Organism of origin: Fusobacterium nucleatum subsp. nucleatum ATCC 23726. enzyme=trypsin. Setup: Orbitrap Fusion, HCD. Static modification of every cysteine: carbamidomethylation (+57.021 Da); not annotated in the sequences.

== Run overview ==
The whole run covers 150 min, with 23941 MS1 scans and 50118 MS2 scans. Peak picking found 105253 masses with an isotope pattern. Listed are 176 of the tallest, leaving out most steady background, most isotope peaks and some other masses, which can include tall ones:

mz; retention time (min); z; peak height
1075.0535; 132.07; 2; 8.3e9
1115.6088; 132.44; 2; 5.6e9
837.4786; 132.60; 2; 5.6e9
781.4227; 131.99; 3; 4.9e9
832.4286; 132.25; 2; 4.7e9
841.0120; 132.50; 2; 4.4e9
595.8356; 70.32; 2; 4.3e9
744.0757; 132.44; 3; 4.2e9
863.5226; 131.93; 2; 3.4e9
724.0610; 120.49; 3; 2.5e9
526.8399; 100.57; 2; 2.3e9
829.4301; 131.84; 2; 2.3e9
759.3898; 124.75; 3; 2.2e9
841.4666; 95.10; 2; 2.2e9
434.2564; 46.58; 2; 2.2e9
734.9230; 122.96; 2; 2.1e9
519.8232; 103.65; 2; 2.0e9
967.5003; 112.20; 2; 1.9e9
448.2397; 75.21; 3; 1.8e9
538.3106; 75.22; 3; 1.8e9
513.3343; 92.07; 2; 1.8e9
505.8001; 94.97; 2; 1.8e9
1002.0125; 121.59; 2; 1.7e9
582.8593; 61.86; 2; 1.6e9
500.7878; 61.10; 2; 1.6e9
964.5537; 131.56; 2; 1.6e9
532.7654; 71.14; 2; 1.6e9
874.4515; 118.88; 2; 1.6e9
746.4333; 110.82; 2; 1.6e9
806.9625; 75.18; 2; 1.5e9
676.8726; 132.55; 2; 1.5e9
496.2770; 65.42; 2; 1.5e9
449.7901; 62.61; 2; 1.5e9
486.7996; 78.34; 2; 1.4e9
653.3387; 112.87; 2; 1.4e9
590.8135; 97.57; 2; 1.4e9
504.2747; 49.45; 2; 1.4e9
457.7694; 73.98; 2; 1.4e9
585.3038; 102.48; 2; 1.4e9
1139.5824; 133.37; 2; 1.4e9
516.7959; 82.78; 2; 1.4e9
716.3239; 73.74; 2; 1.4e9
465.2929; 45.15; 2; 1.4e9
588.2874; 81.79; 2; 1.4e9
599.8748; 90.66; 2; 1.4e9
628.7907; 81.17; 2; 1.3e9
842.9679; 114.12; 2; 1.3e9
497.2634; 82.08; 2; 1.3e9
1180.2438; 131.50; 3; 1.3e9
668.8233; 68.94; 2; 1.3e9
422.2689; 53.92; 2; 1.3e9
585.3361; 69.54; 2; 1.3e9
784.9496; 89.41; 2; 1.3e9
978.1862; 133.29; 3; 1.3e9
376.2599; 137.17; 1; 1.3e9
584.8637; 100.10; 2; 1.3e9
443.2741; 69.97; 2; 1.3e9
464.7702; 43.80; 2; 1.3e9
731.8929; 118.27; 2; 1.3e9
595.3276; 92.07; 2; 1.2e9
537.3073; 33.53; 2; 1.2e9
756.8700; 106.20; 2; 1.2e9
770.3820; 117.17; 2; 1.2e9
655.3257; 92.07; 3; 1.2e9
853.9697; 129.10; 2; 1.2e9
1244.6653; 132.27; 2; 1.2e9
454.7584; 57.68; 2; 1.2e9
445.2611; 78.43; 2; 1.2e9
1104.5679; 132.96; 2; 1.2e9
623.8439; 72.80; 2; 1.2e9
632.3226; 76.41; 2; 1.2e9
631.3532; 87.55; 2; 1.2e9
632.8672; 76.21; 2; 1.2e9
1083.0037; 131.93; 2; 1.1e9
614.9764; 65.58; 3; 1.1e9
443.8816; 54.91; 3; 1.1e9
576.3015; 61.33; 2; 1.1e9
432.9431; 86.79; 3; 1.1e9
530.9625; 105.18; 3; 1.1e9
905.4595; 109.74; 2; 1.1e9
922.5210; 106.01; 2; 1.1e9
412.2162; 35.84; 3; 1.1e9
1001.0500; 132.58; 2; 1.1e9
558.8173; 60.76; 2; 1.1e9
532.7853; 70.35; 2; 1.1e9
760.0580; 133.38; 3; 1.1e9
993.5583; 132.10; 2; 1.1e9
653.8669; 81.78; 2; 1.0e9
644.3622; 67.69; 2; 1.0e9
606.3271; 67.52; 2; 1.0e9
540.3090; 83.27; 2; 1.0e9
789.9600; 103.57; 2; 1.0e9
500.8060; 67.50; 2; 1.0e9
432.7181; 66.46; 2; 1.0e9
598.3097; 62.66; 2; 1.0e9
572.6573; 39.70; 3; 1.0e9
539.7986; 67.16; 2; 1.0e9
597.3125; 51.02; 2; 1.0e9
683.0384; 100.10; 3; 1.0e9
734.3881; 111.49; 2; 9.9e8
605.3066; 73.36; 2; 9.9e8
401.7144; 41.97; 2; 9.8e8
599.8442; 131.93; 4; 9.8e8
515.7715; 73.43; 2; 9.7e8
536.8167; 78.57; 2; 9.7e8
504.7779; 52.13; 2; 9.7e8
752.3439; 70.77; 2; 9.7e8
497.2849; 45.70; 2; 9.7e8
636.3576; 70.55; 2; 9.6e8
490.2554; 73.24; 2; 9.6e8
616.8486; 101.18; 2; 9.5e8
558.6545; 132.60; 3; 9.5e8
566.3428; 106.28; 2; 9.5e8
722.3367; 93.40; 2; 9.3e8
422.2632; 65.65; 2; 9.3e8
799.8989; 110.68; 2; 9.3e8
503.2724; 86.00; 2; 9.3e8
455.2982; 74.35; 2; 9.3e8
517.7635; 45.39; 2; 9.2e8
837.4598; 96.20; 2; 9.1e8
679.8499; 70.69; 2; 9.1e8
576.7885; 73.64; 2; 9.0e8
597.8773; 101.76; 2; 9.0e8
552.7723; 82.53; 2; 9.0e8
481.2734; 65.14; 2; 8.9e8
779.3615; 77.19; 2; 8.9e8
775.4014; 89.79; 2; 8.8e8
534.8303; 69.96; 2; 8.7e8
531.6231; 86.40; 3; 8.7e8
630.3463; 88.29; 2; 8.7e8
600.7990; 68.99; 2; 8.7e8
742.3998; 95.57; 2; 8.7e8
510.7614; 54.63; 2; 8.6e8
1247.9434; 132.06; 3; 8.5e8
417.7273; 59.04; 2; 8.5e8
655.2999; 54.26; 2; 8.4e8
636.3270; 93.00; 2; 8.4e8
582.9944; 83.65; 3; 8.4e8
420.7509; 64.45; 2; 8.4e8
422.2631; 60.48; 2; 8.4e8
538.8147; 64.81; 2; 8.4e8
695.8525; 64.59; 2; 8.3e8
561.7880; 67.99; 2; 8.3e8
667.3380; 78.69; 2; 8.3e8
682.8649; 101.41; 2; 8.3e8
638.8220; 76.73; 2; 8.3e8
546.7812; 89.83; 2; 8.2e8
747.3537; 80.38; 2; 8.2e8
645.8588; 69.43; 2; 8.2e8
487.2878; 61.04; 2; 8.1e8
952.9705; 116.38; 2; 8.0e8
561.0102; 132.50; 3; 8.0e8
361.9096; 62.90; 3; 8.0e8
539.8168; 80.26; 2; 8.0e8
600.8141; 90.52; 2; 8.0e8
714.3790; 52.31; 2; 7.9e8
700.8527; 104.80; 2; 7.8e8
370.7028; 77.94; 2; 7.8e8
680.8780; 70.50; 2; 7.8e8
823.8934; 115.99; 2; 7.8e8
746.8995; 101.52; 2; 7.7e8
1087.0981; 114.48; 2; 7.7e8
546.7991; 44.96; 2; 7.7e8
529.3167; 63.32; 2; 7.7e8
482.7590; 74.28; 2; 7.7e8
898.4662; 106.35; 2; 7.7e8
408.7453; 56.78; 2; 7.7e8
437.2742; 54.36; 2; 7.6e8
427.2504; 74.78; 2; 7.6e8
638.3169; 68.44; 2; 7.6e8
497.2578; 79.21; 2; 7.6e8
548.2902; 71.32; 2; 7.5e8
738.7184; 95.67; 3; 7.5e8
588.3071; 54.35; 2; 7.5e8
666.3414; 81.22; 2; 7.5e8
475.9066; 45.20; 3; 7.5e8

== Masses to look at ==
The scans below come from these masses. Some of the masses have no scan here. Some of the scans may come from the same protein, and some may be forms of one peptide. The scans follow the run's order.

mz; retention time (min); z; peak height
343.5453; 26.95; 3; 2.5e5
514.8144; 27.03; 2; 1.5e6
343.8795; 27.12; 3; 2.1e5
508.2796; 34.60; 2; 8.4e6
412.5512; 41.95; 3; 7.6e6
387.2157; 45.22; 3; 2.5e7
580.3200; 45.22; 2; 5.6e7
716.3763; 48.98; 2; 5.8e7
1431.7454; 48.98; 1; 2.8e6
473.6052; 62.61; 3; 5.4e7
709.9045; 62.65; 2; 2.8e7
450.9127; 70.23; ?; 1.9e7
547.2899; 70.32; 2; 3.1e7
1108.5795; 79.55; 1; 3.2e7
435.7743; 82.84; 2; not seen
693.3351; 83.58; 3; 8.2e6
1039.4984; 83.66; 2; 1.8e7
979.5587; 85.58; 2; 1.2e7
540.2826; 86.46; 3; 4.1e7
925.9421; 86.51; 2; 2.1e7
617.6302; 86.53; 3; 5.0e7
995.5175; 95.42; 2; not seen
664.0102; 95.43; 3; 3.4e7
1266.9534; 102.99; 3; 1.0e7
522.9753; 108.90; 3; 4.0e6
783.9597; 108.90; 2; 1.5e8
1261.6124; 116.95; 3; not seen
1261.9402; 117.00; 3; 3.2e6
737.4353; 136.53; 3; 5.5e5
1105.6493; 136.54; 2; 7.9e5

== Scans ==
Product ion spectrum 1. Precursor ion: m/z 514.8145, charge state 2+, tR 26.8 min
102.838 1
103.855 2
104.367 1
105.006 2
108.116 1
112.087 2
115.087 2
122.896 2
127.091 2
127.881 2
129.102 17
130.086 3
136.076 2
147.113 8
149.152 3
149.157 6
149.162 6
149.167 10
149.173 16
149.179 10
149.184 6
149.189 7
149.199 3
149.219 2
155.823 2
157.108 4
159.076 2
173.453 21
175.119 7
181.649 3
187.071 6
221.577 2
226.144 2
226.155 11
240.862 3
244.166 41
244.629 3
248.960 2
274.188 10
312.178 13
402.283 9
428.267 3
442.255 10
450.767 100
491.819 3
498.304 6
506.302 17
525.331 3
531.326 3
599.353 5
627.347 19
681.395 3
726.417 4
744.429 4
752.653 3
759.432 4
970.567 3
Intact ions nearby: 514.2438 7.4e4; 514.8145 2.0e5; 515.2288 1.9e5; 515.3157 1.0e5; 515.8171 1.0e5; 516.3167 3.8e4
Fragment ions: 147.113 y1 +K; 402.283 y3 +VR; 531.326 y4 +E; 759.432 y6 +VE; 498.304 b4; 627.347 b5 +E; 726.417 b6 +V; 129.102 y1-H2O; 130.086 y1-NH3; 599.353 a5; 506.302 precursor-NH3++; 112.087 immonium R-NH3
Top hit: RIVEEVRK (98%)

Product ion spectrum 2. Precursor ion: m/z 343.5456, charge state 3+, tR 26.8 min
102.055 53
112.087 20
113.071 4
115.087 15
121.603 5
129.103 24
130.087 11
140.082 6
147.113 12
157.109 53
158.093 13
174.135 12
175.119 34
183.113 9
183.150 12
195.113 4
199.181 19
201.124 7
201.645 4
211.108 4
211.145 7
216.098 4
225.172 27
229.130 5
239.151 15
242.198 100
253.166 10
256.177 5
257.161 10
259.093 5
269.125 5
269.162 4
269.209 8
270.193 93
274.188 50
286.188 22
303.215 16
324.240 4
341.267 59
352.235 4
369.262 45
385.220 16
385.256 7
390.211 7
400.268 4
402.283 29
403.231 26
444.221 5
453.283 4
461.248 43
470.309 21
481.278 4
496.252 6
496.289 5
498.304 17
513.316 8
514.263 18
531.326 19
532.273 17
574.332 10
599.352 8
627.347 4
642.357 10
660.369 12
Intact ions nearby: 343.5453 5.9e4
The same neutral mass as scan 1, at another charge and at about the same time. Recurring here: that scan's b4, b5, y1, y3 and y4.
Fragment ions: 147.113 y1 +K; 303.215 y2 +R; 402.283 y3 +V; 201.645 y3++; 531.326 y4 +E; 660.369 y5 +E; 270.193 b2 +RI; 369.262 b3 +V; 498.304 b4 +E; 627.347 b5 +E; 129.103 y1-H2O; 130.087 y1-NH3; 286.188 y2-NH3; 385.256 y3-NH3; 513.316 y4-H2O; 257.161 y4-H2O++; 642.357 y5-H2O; 253.166 b2-NH3; 352.235 b3-NH3; 481.278 b4-NH3; 242.198 a2; 341.267 a3; 470.309 a4; 599.352 a5; 256.177 VR internal; 259.093 EE internal; 385.220 EVR internal; 514.263 EEVR internal; 102.055 immonium E; 112.087 immonium R-NH3
Top hit: RIVEEVRK (99%)

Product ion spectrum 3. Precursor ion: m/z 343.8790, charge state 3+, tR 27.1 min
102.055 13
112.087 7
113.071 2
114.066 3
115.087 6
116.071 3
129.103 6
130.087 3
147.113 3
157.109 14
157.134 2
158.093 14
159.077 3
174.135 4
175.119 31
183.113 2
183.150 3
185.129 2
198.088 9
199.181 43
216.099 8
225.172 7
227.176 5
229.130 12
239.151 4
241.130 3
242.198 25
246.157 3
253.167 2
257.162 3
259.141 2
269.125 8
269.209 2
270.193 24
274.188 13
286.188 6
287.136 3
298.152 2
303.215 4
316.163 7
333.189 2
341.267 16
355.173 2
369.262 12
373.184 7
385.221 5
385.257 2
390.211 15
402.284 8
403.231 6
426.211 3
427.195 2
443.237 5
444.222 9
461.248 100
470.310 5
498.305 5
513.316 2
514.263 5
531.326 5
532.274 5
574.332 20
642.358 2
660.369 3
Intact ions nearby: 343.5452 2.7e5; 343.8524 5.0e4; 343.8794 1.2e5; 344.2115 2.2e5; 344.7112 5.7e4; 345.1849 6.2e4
Fragment ions: 147.113 y1 +K; 303.215 y2 +R; 402.284 y3 +V; 531.326 y4 +E; 660.369 y5 +E; 270.193 b2 +RI; 369.262 b3 +V; 498.305 b4 +E; 129.103 y1-H2O; 130.087 y1-NH3; 286.188 y2-NH3; 385.257 y3-NH3; 513.316 y4-H2O; 257.162 y4-H2O++; 642.358 y5-H2O; 253.167 b2-NH3; 242.198 a2; 341.267 a3; 470.310 a4; 385.221 EVR internal; 514.263 EEVR internal; 102.055 immonium E; 112.087 immonium R-NH3
Top hit: RIVEEVRK with an M+1 precursor (99%)

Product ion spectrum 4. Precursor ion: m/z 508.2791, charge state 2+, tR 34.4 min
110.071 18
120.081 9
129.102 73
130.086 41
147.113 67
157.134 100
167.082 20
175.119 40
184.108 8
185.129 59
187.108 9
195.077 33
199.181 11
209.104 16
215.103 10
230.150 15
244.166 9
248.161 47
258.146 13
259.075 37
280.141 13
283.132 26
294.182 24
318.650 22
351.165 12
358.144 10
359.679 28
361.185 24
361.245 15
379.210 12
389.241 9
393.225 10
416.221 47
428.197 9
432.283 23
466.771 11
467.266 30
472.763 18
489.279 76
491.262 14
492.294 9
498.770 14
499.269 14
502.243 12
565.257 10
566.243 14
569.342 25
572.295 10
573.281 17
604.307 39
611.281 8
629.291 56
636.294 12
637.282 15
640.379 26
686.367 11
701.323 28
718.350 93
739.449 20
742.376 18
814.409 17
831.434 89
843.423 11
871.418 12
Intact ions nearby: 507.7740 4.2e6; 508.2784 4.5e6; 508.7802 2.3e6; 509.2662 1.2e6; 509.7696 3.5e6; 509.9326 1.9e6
Fragment ions: 175.119 y1 +R; 361.185 y3 +GE; 489.279 y4 +K; 604.307 y5 +D; 718.350 y6 +N; 359.679 y6++; 831.434 y7 +L; 416.221 y7++; 472.763 y8++ +L; 185.129 b2 +AL; 701.323 y6-NH3; 351.165 y6-NH3++; 814.409 y7-NH3; 157.134 a2
Top hit: ALLNDKGER (99%)
Probably mixed in: QM(ox)VAHALTK, 2+, precursor 507.77. Ions: 147.113 y1; 248.161 y2; 361.245 y3; 432.283 y4; 569.342 y5; 640.379 y6; 739.449 y7

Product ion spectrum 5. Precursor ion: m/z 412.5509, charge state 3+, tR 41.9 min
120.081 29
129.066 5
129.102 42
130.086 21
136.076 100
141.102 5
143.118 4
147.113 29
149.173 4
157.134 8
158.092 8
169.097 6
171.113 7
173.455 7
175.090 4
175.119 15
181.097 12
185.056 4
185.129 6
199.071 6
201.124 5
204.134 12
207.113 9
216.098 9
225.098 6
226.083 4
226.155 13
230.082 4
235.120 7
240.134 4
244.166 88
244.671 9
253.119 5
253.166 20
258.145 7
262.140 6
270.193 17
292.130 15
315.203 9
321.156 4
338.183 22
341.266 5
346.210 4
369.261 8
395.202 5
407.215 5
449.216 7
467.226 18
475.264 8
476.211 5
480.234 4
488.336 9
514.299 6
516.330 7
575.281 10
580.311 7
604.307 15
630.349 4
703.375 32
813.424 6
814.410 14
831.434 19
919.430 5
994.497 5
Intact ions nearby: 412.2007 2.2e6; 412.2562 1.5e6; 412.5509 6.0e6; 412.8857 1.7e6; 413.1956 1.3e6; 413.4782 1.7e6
Fragment ions: 147.113 y1 +K; 204.134 y2 +G; 475.264 y4 +RD; 604.307 y5 +E; 703.375 y6 +V; 831.434 y7 +Q; 994.497 y8 +Y; 171.113 b2 +IG; 129.102 y1-H2O; 130.086 y1-NH3; 813.424 y7-H2O; 814.410 y7-NH3; 407.215 y7-H2O++; 143.118 a2; 292.130 GAY internal; 136.076 immonium Y
Top hit: IGAYQVERDGK (99%)

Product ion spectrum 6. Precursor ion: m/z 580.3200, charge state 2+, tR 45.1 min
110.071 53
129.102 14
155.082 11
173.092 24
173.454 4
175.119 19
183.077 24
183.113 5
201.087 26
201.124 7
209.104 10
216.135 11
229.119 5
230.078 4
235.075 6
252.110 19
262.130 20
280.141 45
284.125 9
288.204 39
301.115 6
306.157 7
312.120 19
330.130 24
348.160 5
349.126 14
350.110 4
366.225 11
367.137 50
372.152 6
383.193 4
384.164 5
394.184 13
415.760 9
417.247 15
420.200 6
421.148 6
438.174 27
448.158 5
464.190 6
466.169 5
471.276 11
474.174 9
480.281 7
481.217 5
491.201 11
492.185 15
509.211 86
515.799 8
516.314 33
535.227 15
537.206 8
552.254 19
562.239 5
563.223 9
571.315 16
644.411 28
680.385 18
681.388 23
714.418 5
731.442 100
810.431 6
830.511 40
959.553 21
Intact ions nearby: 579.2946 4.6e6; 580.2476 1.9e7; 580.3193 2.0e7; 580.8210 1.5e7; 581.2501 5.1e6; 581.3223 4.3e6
Fragment ions: 175.119 y1 +R; 288.204 y2 +I; 417.247 y3 +E; 516.314 y4 +V; 644.411 y5 +K; 731.442 y6 +S; 366.225 y6++; 830.511 y7 +V; 415.760 y7++; 959.553 y8 +E; 480.281 y8++; 515.799 y9++ +A; 201.087 b2 +EA; 330.130 b3 +E; 714.418 y6-NH3; 471.276 y8-H2O++; 183.077 b2-H2O; 312.120 b3-H2O; 173.092 a2; 571.315 precursor-H2O++; 201.124 EV-CO internal; 216.135 SK internal; 229.119 EV internal
Top hit: EAEVSKVEIR (99%)

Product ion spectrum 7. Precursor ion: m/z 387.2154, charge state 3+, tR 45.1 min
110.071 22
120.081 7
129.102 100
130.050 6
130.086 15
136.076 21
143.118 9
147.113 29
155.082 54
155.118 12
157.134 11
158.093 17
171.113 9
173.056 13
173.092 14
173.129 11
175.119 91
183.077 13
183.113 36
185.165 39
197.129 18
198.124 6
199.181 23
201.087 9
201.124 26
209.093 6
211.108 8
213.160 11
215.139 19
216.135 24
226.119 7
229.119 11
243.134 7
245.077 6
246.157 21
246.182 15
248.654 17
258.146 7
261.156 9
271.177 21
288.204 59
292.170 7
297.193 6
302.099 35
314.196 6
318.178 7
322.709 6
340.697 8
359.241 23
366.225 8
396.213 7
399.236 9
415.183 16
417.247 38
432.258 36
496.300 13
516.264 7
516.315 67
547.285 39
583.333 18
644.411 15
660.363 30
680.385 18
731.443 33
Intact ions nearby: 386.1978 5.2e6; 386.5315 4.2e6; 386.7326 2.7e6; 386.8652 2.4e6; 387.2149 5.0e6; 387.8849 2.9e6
Same neutral mass as scan 6, at another charge and at about the same time. Shared peaks include scan 6's b2, y1, y2, y3, y4, y5, y6 and y6++.
Fragment ions: 175.119 y1 +R; 288.204 y2 +I; 417.247 y3 +E; 516.315 y4 +V; 644.411 y5 +K; 322.709 y5++; 731.443 y6 +S; 366.225 y6++; 201.087 b2 +EA; 158.093 y1-NH3; 271.177 y2-NH3; 399.236 y3-H2O; 314.196 y5-NH3++; 183.077 b2-H2O; 173.092 a2
Top hit: EAEVSKVEIR (99%)

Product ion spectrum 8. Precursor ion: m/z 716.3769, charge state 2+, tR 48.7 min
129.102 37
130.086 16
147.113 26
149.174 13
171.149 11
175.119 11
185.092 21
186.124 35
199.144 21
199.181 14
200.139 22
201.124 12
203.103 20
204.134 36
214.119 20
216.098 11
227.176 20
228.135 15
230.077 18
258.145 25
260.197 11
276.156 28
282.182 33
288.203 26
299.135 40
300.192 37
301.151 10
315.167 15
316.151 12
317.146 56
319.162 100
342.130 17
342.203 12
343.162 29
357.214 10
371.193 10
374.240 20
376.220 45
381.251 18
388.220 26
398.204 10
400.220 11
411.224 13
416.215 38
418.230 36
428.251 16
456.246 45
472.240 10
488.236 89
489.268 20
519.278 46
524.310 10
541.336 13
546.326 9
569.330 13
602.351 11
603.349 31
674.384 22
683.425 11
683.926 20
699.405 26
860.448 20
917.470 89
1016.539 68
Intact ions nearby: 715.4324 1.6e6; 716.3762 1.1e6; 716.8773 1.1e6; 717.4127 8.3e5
Fragment ions: 147.113 y1 +K; 376.220 y3 +TQ; 546.326 y5 +GI; 603.349 y6 +G; 674.384 y7 +A; 860.448 y9 +GE; 917.470 y10 +G; 1016.539 y11 +V; 203.103 b2 +TT; 317.146 b3 +N; 416.215 b4 +V; 129.102 y1-H2O; 130.086 y1-NH3; 258.145 y2-NH3; 185.092 b2-H2O; 299.135 b3-H2O; 398.204 b4-H2O; 388.220 a4; 214.119 VGG internal; 228.135 GGI internal; 315.167 TNV internal; 343.162 VGGE internal; 400.220 GITQ internal
Top hit: TTNVVGGEAGGITQK (99%)

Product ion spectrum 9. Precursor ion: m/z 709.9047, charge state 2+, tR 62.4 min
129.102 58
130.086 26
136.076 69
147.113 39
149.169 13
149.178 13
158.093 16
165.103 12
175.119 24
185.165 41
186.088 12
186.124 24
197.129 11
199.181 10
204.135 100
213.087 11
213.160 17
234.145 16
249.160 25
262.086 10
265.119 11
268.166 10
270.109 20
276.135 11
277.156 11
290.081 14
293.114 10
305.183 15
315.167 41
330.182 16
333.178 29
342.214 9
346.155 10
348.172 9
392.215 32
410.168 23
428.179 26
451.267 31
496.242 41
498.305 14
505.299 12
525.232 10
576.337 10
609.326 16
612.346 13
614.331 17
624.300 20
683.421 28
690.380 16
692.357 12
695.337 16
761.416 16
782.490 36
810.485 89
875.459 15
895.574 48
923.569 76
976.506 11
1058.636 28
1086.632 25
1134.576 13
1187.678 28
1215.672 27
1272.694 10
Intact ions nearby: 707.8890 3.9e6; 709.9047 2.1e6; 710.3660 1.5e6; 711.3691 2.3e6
Fragment ions: 147.113 y1 +K; 204.135 y2 +G; 333.178 y3 +E; 496.242 y4 +Y; 609.326 y5 +I; 498.305 b4; 612.346 b5 +N; 810.485 b7 +VV; 923.569 b8 +I; 1086.632 b9 +Y; 1215.672 b10 +E; 1272.694 b11 +G; 129.102 y1-H2O; 130.086 y1-NH3; 186.124 y2-H2O; 315.167 y3-H2O; 690.380 y6-H2O; 199.181 a2; 782.490 a7; 895.574 a8; 1058.636 a9; 1187.678 a10; 185.165 VI-CO internal; 213.160 VI internal; 249.160 IY-CO internal; 265.119 YE-CO internal; 277.156 IY internal; 293.114 YE internal; 136.076 immonium Y
Top hit: ILRDNVVIYEGK (99%)

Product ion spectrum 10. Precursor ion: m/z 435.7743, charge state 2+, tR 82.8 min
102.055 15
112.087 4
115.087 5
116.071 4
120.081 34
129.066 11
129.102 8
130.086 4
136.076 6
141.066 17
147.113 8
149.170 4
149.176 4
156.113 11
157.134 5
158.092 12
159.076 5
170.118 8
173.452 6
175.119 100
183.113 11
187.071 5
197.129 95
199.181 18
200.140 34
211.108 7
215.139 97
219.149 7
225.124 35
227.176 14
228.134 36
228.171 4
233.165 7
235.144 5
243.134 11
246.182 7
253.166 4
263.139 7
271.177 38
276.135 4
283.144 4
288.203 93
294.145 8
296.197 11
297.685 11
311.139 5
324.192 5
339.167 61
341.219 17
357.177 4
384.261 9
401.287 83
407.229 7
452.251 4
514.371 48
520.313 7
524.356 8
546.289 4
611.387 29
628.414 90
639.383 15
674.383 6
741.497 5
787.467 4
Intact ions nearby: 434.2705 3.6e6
Fragment ions: 175.119 y1 +R; 288.203 y2 +L; 401.287 y3 +I; 514.371 y4 +L; 628.414 y5 +N; 741.497 y6 +L; 243.134 b2 +EL; 357.177 b3 +N; 158.092 y1-NH3; 271.177 y2-NH3; 384.261 y3-NH3; 611.387 y5-NH3; 225.124 b2-H2O; 339.167 b3-H2O; 452.251 b4-H2O; 102.055 a1; 215.139 a2; 199.181 LI-CO internal; 200.140 LN-CO internal; 227.176 LI internal; 228.134 LN internal; 341.219 LNL internal; 112.087 immonium R-NH3
Top hit: ELNLILR (99%)

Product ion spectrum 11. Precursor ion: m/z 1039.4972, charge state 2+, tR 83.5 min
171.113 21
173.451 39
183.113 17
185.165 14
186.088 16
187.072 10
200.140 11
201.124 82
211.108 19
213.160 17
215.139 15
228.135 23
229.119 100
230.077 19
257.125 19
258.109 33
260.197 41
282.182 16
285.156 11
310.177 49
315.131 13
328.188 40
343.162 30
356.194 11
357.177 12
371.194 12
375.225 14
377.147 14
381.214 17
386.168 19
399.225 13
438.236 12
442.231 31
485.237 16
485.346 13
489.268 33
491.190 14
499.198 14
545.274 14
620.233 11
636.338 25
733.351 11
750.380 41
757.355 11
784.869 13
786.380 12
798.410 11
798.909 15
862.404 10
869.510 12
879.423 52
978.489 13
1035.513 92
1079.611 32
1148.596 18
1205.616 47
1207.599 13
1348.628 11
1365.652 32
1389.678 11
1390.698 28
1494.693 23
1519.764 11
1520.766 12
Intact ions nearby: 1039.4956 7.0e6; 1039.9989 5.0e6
Fragment ions: 260.197 y2 +IK; 375.225 y3 +D; 489.268 y4 +N; 636.338 y5 +F; 750.380 y6 +N; 879.423 y7 +E; 978.489 y8 +V; 1035.513 y9 +G; 1148.596 y10 +L; 1205.616 y11 +G; 1365.652 y12 +C; 1494.693 y13 +E; 229.119 b2 +EV; 328.188 b3 +V; 399.225 b4 +A; 733.351 y6-NH3; 862.404 y7-NH3; 1348.628 y12-NH3; 211.108 b2-H2O; 310.177 b3-H2O; 381.214 b4-H2O; 438.236 b5-H2O; 201.124 a2; 171.113 VA internal; 186.088 GQ internal; 228.135 VAG internal; 230.077 ND internal; 257.125 AGQ internal; 258.109 QE internal; 315.131 GQE internal; 343.162 VEN internal; 356.194 VAGQ internal; 377.147 FND internal; 386.168 AGQE internal; 491.190 NFND internal
Top hit: EVVAGQECGLGVENFNDIK (99%)

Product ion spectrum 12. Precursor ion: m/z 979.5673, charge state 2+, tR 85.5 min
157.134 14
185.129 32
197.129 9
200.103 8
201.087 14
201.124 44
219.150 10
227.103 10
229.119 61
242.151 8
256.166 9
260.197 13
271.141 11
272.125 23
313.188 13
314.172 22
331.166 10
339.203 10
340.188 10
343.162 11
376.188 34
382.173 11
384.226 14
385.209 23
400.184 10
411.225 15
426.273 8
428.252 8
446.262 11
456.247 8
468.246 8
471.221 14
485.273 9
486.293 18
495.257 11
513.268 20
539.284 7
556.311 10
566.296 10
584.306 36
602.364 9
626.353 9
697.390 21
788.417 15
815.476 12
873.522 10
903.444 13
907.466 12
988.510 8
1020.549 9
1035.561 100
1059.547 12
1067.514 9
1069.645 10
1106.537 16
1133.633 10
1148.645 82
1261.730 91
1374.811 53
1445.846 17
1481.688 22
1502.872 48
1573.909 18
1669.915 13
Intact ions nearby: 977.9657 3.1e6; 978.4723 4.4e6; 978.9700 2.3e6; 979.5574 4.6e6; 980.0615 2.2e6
Fragment ions: 446.262 y4; 602.364 y5 +R; 815.476 y7 +NV; 1035.561 y9 +GY; 1148.645 y10 +I; 1261.730 y11 +I; 1374.811 y12 +I; 1445.846 y13 +A; 1502.872 y14 +G; 1573.909 y15 +A; 185.129 b2 +LA; 314.172 b3 +E; 385.209 b4 +A; 456.247 b5 +A; 513.268 b6 +G; 584.306 b7 +A; 697.390 b8 +I; 428.252 y4-H2O; 495.257 b6-H2O; 566.296 b7-H2O; 157.134 a2; 485.273 a6; 556.311 a7; 200.103 AAG internal; 201.087 AE internal; 242.151 GAI internal; 271.141 AAGA internal; 272.125 AEA internal; 313.188 AGAI internal; 343.162 AEAA internal
Top hit: LAEAAGAIIIGYNVRPTTK (90%)

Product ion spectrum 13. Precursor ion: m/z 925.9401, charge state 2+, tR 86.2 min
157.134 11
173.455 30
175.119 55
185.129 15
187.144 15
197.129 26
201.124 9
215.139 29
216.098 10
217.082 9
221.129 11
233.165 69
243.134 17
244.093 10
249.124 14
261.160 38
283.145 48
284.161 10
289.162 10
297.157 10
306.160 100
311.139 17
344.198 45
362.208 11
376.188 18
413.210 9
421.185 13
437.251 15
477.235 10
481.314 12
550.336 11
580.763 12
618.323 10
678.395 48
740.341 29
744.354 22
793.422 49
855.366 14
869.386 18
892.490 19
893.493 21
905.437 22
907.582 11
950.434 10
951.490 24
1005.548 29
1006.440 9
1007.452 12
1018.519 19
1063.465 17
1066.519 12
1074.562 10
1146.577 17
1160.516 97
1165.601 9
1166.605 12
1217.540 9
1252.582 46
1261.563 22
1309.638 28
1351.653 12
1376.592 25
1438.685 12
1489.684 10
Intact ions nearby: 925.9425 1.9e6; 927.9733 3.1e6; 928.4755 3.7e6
Fragment ions: 175.119 y1 +R; 306.160 y2 +M; 421.185 y3 +D; 740.341 y6 +AFT; 869.386 y7 +E; 1006.440 y8 +H; 1063.465 y9 +G; 1160.516 y10 +P; 580.763 y10++; 1261.563 y11 +T; 1376.592 y12 +D; 1489.684 y13 +I; 215.139 b2 +IT; 362.208 b3 +F; 197.129 b2-H2O; 344.198 b3-H2O; 187.144 a2; 376.188 FID internal; 477.235 TFID internal
Top hit: ITFIDTPGHEAFTDMR (99%)

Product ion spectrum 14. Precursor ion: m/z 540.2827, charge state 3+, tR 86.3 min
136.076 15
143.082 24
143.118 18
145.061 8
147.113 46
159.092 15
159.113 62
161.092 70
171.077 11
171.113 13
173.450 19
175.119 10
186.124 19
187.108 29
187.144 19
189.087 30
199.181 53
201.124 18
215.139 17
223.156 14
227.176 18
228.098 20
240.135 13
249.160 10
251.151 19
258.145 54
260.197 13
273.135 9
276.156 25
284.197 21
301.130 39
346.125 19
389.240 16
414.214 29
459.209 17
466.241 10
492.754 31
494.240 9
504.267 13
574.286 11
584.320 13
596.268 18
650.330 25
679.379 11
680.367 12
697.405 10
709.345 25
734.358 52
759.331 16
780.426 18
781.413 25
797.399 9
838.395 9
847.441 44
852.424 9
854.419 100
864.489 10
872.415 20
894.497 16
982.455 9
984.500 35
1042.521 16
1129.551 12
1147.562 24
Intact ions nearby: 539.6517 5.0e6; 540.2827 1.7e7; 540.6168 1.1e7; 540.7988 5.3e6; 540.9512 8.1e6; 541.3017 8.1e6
Fragment ions: 147.113 y1 +K; 276.156 y2 +E; 389.240 y3 +I; 504.267 y4 +D; 734.358 y6 +TE; 847.441 y7 +I; 984.500 y8 +H; 492.754 y8++; 1147.562 y9 +Y; 574.286 y9++; 189.087 b2 +TS; 258.145 y2-H2O; 1129.551 y9-H2O; 171.077 b2-H2O; 228.098 b3-H2O; 161.092 a2; 346.125 TED internal; 414.214 IYH internal; 459.209 ITED internal; 136.076 immonium Y
Top hit: TSGIIYHITEDIEK (99%)
Probably mixed in: LIGFGVTMSR, 2+, precursor 540.80. Ions: 175.119 y1; 227.176 b2; 284.197 b3; 494.240 y4; 650.330 y6; 797.399 y7; 854.419 y8

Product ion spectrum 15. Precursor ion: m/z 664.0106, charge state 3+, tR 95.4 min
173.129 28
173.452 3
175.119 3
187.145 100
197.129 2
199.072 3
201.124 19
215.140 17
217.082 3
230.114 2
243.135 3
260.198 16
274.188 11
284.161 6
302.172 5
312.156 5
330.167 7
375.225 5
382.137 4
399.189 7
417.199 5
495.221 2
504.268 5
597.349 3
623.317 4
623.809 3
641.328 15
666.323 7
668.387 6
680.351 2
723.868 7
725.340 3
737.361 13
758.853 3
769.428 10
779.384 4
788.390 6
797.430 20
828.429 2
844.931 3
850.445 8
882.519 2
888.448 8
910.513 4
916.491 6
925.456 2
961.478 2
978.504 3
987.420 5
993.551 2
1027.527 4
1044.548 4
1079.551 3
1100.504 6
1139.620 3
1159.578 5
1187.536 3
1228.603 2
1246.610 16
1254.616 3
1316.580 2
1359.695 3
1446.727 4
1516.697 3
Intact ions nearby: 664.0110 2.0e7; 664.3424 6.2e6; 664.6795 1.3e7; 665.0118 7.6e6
Fragment ions: 260.198 y2 +LK; 375.225 y3 +D; 504.268 y4 +E; 641.328 y5 +H; 769.428 y6 +K; 916.491 y7 +F; 1044.548 y8 +Q; 1159.578 y9 +D; 1246.610 y10 +S; 623.809 y10++; 1359.695 y11 +L; 680.351 y11++; 1446.727 y12 +S; 723.868 y12++; 788.390 y13++ +E; 844.931 y14++ +L; 888.448 y15++ +S; 215.140 b2 +TI; 302.172 b3 +S; 623.317 y5-H2O; 1027.527 y8-NH3; 1228.603 y10-H2O; 779.384 y13-H2O++; 197.129 b2-H2O; 284.161 b3-H2O; 187.145 a2; 173.129 IS-CO internal; 199.072 ES-H2O internal; 201.124 IS internal; 217.082 ES internal; 243.135 LE internal; 312.156 SLE-H2O internal; 330.167 SLE internal; 382.137 HED internal; 417.199 SLES internal; 495.221 HEDL internal
Top hit: TISLESLSDQFKHEDLK (99%)

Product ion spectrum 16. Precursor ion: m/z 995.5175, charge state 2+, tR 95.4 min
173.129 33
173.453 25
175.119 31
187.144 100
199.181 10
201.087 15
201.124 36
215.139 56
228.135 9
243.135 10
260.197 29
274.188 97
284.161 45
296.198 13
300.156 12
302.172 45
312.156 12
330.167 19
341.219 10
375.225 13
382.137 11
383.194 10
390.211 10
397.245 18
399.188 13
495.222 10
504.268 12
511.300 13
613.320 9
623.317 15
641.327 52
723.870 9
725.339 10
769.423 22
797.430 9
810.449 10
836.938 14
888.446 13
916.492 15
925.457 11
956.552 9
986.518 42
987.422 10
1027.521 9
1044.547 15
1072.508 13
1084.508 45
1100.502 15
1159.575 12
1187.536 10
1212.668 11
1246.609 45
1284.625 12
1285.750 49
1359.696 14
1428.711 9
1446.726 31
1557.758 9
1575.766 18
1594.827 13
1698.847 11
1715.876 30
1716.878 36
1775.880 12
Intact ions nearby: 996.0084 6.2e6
The same neutral mass as scan 15, at another charge and at about the same time. Shared peaks include that scan's y7, y8, y9, y10, y11, y12, y12++ and y15++.
Fragment ions: 260.197 y2 +LK; 375.225 y3 +D; 504.268 y4 +E; 641.327 y5 +H; 769.423 y6 +K; 916.492 y7 +F; 1044.547 y8 +Q; 1159.575 y9 +D; 1246.609 y10 +S; 1359.696 y11 +L; 1446.726 y12 +S; 723.870 y12++; 1575.766 y13 +E; 1775.880 y15 +SL; 888.446 y15++; 215.139 b2 +TI; 302.172 b3 +S; 623.317 y5-H2O; 1027.521 y8-NH3; 1428.711 y12-H2O; 1557.758 y13-H2O; 284.161 b3-H2O; 397.245 b4-H2O; 613.320 b6-H2O; 187.144 a2; 173.129 IS-CO internal; 201.124 IS internal; 243.135 LE internal; 312.156 SLE-H2O internal; 330.167 SLE internal; 382.137 HED internal; 495.222 HEDL internal
Top hit: TISLESLSDQFKHEDLK (90%)

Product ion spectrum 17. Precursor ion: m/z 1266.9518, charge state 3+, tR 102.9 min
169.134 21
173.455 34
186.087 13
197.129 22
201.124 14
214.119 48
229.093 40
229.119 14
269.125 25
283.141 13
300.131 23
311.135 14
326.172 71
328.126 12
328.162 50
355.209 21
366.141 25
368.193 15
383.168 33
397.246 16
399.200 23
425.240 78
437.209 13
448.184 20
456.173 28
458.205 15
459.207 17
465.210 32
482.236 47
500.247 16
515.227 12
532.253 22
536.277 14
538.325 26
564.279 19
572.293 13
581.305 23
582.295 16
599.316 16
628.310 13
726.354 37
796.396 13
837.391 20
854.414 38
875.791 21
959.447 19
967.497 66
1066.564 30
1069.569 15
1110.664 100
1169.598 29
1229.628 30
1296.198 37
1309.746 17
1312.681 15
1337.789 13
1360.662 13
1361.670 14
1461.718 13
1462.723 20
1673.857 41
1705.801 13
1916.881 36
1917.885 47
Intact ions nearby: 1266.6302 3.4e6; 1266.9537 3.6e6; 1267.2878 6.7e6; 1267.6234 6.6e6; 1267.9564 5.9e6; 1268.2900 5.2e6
Fragment ions: 355.209 y3 +HAK; 726.354 y6 +NEQ; 854.414 y7 +Q; 967.497 y8 +I; 1066.564 y9 +V; 1229.628 y10 +Y; 1360.662 y11 +M; 1461.718 y12 +T; 1916.881 y17; 214.119 b2 +VN; 328.162 b3 +N; 399.200 b4 +A; 500.247 b5 +T; 599.316 b6 +V; 201.124 y2-NH3; 837.391 y7-NH3; 311.135 b3-NH3; 482.236 b5-H2O; 581.305 b6-H2O; 582.295 b6-NH3; 796.396 b8-H2O; 300.131 NNA internal; 326.172 PVE internal; 425.240 PVEV internal; 456.173 PDAGD internal; 538.325 PVEVI internal; 1361.670 y11 isotope; 1462.723 y12 isotope; 1917.885 y17 isotope
Top hit: VNNATVSQPVEVIGFNNVPDAGDTMYVIQNEQHAK (90%)

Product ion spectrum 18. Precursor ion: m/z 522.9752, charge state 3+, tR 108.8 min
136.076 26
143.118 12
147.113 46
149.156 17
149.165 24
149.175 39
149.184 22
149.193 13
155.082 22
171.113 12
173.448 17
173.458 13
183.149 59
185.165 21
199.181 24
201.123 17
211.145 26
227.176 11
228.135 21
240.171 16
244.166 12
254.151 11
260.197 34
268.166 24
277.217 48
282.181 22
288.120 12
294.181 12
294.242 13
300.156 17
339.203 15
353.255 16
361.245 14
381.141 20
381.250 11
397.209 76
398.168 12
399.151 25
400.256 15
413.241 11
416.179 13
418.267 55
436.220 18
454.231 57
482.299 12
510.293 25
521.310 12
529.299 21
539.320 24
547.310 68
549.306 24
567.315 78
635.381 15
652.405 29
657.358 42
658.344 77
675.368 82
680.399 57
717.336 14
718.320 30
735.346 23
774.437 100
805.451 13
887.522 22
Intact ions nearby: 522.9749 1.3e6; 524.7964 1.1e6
Fragment ions: 147.113 y1 +K; 260.197 y2 +L; 361.245 y3 +T; 418.267 y4 +G; 547.310 y5 +E; 675.368 y6 +Q; 774.437 y7 +V; 887.522 y8 +L; 171.113 b2 +IG; 268.166 b3 +P; 381.250 b4 +I; 567.315 b6 +AD; 680.399 b7 +I; 400.256 y4-H2O; 201.123 y4-NH3++; 529.299 y5-H2O; 657.358 y6-H2O; 658.344 y6-NH3; 549.306 b6-H2O; 143.118 a2; 240.171 a3; 353.255 a4; 539.320 a6; 652.405 a7; 155.082 GP internal; 183.149 PI-CO internal; 199.181 IL-CO internal; 211.145 PI internal; 227.176 IL internal; 228.135 VQ internal; 282.181 PIA internal; 288.120 EGT internal; 300.156 IAD internal; 339.203 GPIA internal; 397.209 PIAD internal; 413.241 IADI internal; 416.179 QEGT internal; 510.293 PIADI internal
Top hit: IGPIADILVQEGTLK (99%)

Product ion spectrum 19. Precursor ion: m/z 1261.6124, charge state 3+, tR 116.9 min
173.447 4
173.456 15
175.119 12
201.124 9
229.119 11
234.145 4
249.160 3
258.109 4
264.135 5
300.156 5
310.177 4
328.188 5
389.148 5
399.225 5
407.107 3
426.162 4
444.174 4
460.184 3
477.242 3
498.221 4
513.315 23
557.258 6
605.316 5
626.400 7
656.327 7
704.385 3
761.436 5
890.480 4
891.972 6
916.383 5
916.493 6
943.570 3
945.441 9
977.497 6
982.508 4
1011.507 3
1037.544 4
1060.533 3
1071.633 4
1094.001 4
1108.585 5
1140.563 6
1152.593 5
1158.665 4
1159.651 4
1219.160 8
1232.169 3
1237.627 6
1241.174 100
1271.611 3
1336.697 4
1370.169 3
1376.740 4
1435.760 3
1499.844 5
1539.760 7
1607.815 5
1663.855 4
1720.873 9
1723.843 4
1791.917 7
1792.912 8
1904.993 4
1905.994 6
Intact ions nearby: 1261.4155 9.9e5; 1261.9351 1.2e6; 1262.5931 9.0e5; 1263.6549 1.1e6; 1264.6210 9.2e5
Fragment ions: 175.119 y1 +R; 761.436 y6; 890.480 y7 +E; 1037.544 y8 +F; 1108.585 y9 +A; 1237.627 y10 +E; 1336.697 y11 +V; 1435.760 y12 +V; 1607.815 y14 +GD; 982.508 y17++ +IKD; 1370.169 y24++; 229.119 b2 +EV; 328.188 b3 +V; 399.225 b4 +A; 513.315 y4-H2O; 310.177 b3-H2O; 201.124 a2; 300.156 VEA internal; 460.184 ECGL internal
Top hit: EVVAGQECGLGVENFNDIKDGDVVEAFEMVEVKR with an M+1 precursor (90%)

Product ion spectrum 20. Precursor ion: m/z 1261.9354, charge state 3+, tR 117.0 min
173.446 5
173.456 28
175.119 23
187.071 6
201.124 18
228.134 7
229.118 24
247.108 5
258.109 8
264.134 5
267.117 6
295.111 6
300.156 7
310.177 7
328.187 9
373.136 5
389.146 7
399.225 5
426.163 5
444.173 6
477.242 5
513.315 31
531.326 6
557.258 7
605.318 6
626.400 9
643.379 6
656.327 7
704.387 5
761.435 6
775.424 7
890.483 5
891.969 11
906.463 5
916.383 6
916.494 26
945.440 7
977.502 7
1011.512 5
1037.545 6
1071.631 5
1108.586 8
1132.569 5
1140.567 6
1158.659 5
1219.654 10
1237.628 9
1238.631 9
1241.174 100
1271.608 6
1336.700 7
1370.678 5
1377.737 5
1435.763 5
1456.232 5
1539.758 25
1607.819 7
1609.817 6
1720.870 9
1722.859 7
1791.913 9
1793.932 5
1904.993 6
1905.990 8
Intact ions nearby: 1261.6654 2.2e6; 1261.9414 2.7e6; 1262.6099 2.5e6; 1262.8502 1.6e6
Fragment ions: 175.119 y1 +R; 531.326 y4 +EVK; 761.435 y6 +MV; 890.483 y7 +E; 1037.545 y8 +F; 1108.586 y9 +A; 1237.628 y10 +E; 1336.700 y11 +V; 1435.763 y12 +V; 1607.819 y14 +GD; 1722.859 y15 +D; 1370.678 y24++; 229.118 b2 +EV; 328.187 b3 +V; 399.225 b4 +A; 513.315 y4-H2O; 310.177 b3-H2O; 201.124 a2; 228.134 VAG internal; 300.156 VEA internal; 1238.631 y10 isotope
Top hit: EVVAGQECGLGVENFN(deam)DIKDGDVVEAFEMVEVKR with an M+1 precursor (40%); or EVVAGQECGLGVEN(deam)FNDIKDGDVVEAFEMVEVKR with an M+1 precursor (40%)

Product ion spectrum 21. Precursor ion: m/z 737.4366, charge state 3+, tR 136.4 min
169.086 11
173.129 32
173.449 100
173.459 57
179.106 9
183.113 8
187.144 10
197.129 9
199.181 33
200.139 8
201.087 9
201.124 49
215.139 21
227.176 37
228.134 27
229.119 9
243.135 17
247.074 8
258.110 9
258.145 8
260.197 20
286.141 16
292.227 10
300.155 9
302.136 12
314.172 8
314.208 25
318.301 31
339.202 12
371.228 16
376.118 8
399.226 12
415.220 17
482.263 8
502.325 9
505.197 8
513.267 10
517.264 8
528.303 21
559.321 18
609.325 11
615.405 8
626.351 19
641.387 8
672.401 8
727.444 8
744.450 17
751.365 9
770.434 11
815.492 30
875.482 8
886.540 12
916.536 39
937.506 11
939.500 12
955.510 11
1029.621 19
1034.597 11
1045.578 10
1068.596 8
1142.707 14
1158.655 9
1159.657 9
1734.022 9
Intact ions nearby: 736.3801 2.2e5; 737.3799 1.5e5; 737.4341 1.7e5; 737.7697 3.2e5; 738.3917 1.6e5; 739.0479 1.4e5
Fragment ions: 260.197 y2 +LK; 502.325 y4 +LE; 615.405 y5 +I; 744.450 y6 +E; 815.492 y7 +A; 916.536 y8 +T; 1029.621 y9 +I; 1142.707 y10 +L; 228.134 b2 +IN; 513.267 b5 +LDG; 626.351 b6 +L; 955.510 b9 +LDT; 1068.596 b10 +I; 371.228 y3-H2O; 609.325 b6-NH3; 937.506 b9-H2O; 200.139 a2; 286.141 LDG internal; 302.136 TAE internal; 314.172 AEI internal; 399.226 LDGL internal; 415.220 ITAE internal
Top hit: INLDGLLDTILITAEILELK (99%)

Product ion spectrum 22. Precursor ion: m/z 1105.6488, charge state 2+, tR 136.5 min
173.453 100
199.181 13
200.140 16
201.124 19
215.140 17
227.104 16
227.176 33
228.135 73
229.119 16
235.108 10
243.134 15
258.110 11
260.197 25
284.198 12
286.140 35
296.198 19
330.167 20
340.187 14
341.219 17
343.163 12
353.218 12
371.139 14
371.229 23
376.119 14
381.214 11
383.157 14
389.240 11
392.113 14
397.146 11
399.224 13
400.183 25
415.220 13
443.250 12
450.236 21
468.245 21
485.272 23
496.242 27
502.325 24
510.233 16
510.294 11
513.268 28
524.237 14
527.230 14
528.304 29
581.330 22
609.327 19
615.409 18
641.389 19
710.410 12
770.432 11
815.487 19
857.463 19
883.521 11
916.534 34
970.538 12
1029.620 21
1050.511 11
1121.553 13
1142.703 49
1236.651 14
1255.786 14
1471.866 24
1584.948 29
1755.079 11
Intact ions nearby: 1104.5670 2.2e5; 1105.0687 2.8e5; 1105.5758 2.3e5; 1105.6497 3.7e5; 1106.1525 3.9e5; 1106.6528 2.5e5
Same neutral mass as scan 21, in a different charge state and at about the same time. The peaks in common include that scan's b5, y2, y4, y5, y7, y8, y9 and y10.
Fragment ions: 260.197 y2 +LK; 389.240 y3 +E; 502.325 y4 +L; 615.409 y5 +I; 815.487 y7 +AE; 916.534 y8 +T; 1029.620 y9 +I; 1142.703 y10 +L; 1255.786 y11 +I; 1471.866 y13 +DT; 1584.948 y14 +L; 228.135 b2 +IN; 341.219 b3 +L; 513.268 b5 +DG; 371.229 y3-H2O; 496.242 b5-NH3; 609.327 b6-NH3; 200.140 a2; 485.272 a5; 284.198 GLL internal; 286.140 LDG internal; 330.167 LDT internal; 343.163 NLD internal; 399.224 LDGL internal; 400.183 NLDG internal; 415.220 ITAE internal; 443.250 LLDT internal
Top hit: INLDGLLDTILITAEILELK (99%)

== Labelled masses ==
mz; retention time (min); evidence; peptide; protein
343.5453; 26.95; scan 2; RIVEEVRK; infB
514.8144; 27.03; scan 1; RIVEEVRK; infB
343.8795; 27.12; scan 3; RIVEEVRK with an M+1 precursor; infB
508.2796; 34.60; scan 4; ALLNDKGER; infB
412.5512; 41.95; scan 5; IGAYQVERDGK; infB
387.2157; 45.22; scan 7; EAEVSKVEIR; infB
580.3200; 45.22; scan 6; EAEVSKVEIR; infB
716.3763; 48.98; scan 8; TTNVVGGEAGGITQK; infB
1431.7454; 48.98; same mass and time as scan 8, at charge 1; TTNVVGGEAGGITQK; infB
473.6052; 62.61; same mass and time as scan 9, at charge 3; ILRDNVVIYEGK; infB
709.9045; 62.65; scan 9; ILRDNVVIYEGK; infB
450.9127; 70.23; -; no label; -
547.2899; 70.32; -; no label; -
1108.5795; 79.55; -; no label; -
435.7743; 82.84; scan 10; ELNLILR; infB
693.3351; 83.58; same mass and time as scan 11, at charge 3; EVVAGQECGLGVENFNDIK; infB
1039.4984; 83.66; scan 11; EVVAGQECGLGVENFNDIK; infB
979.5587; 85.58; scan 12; LAEAAGAIIIGYNVRPTTK; infB
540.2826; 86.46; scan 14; TSGIIYHITEDIEK; infB
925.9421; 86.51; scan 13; ITFIDTPGHEAFTDMR; infB
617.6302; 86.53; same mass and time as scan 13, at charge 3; ITFIDTPGHEAFTDMR; infB
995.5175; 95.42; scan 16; TISLESLSDQFKHEDLK; infB
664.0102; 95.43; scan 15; TISLESLSDQFKHEDLK; infB
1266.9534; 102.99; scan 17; VNNATVSQPVEVIGFNNVPDAGDTMYVIQNEQHAK; infB
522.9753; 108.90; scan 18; IGPIADILVQEGTLK; infB
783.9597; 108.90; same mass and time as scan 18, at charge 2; IGPIADILVQEGTLK; infB
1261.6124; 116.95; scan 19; EVVAGQECGLGVENFNDIKDGDVVEAFEMVEVKR with an M+1 precursor; infB
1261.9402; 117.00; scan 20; EVVAGQECGLGVENFN(deam)DIKDGDVVEAFEMVEVKR with an M+1 precursor (uncertain); infB
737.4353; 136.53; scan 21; INLDGLLDTILITAEILELK; infB
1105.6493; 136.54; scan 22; INLDGLLDTILITAEILELK; infB

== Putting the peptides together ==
- Scans 1, 2, 3, 4, 5, 6, 7, 8, 9, 10, 11, 12, 13, 14, 15, 16, 17, 18, 19, 20, 21 and 22: 16 peptides of Translation initiation factor IF-2 (infB, Q8R5Z1). These scans cover residues 261-286, 288-303, 387-406, 426-440, 456-507, 518-541, 582-600, 604-627, 677-688 and 701-734 of its 737 residues.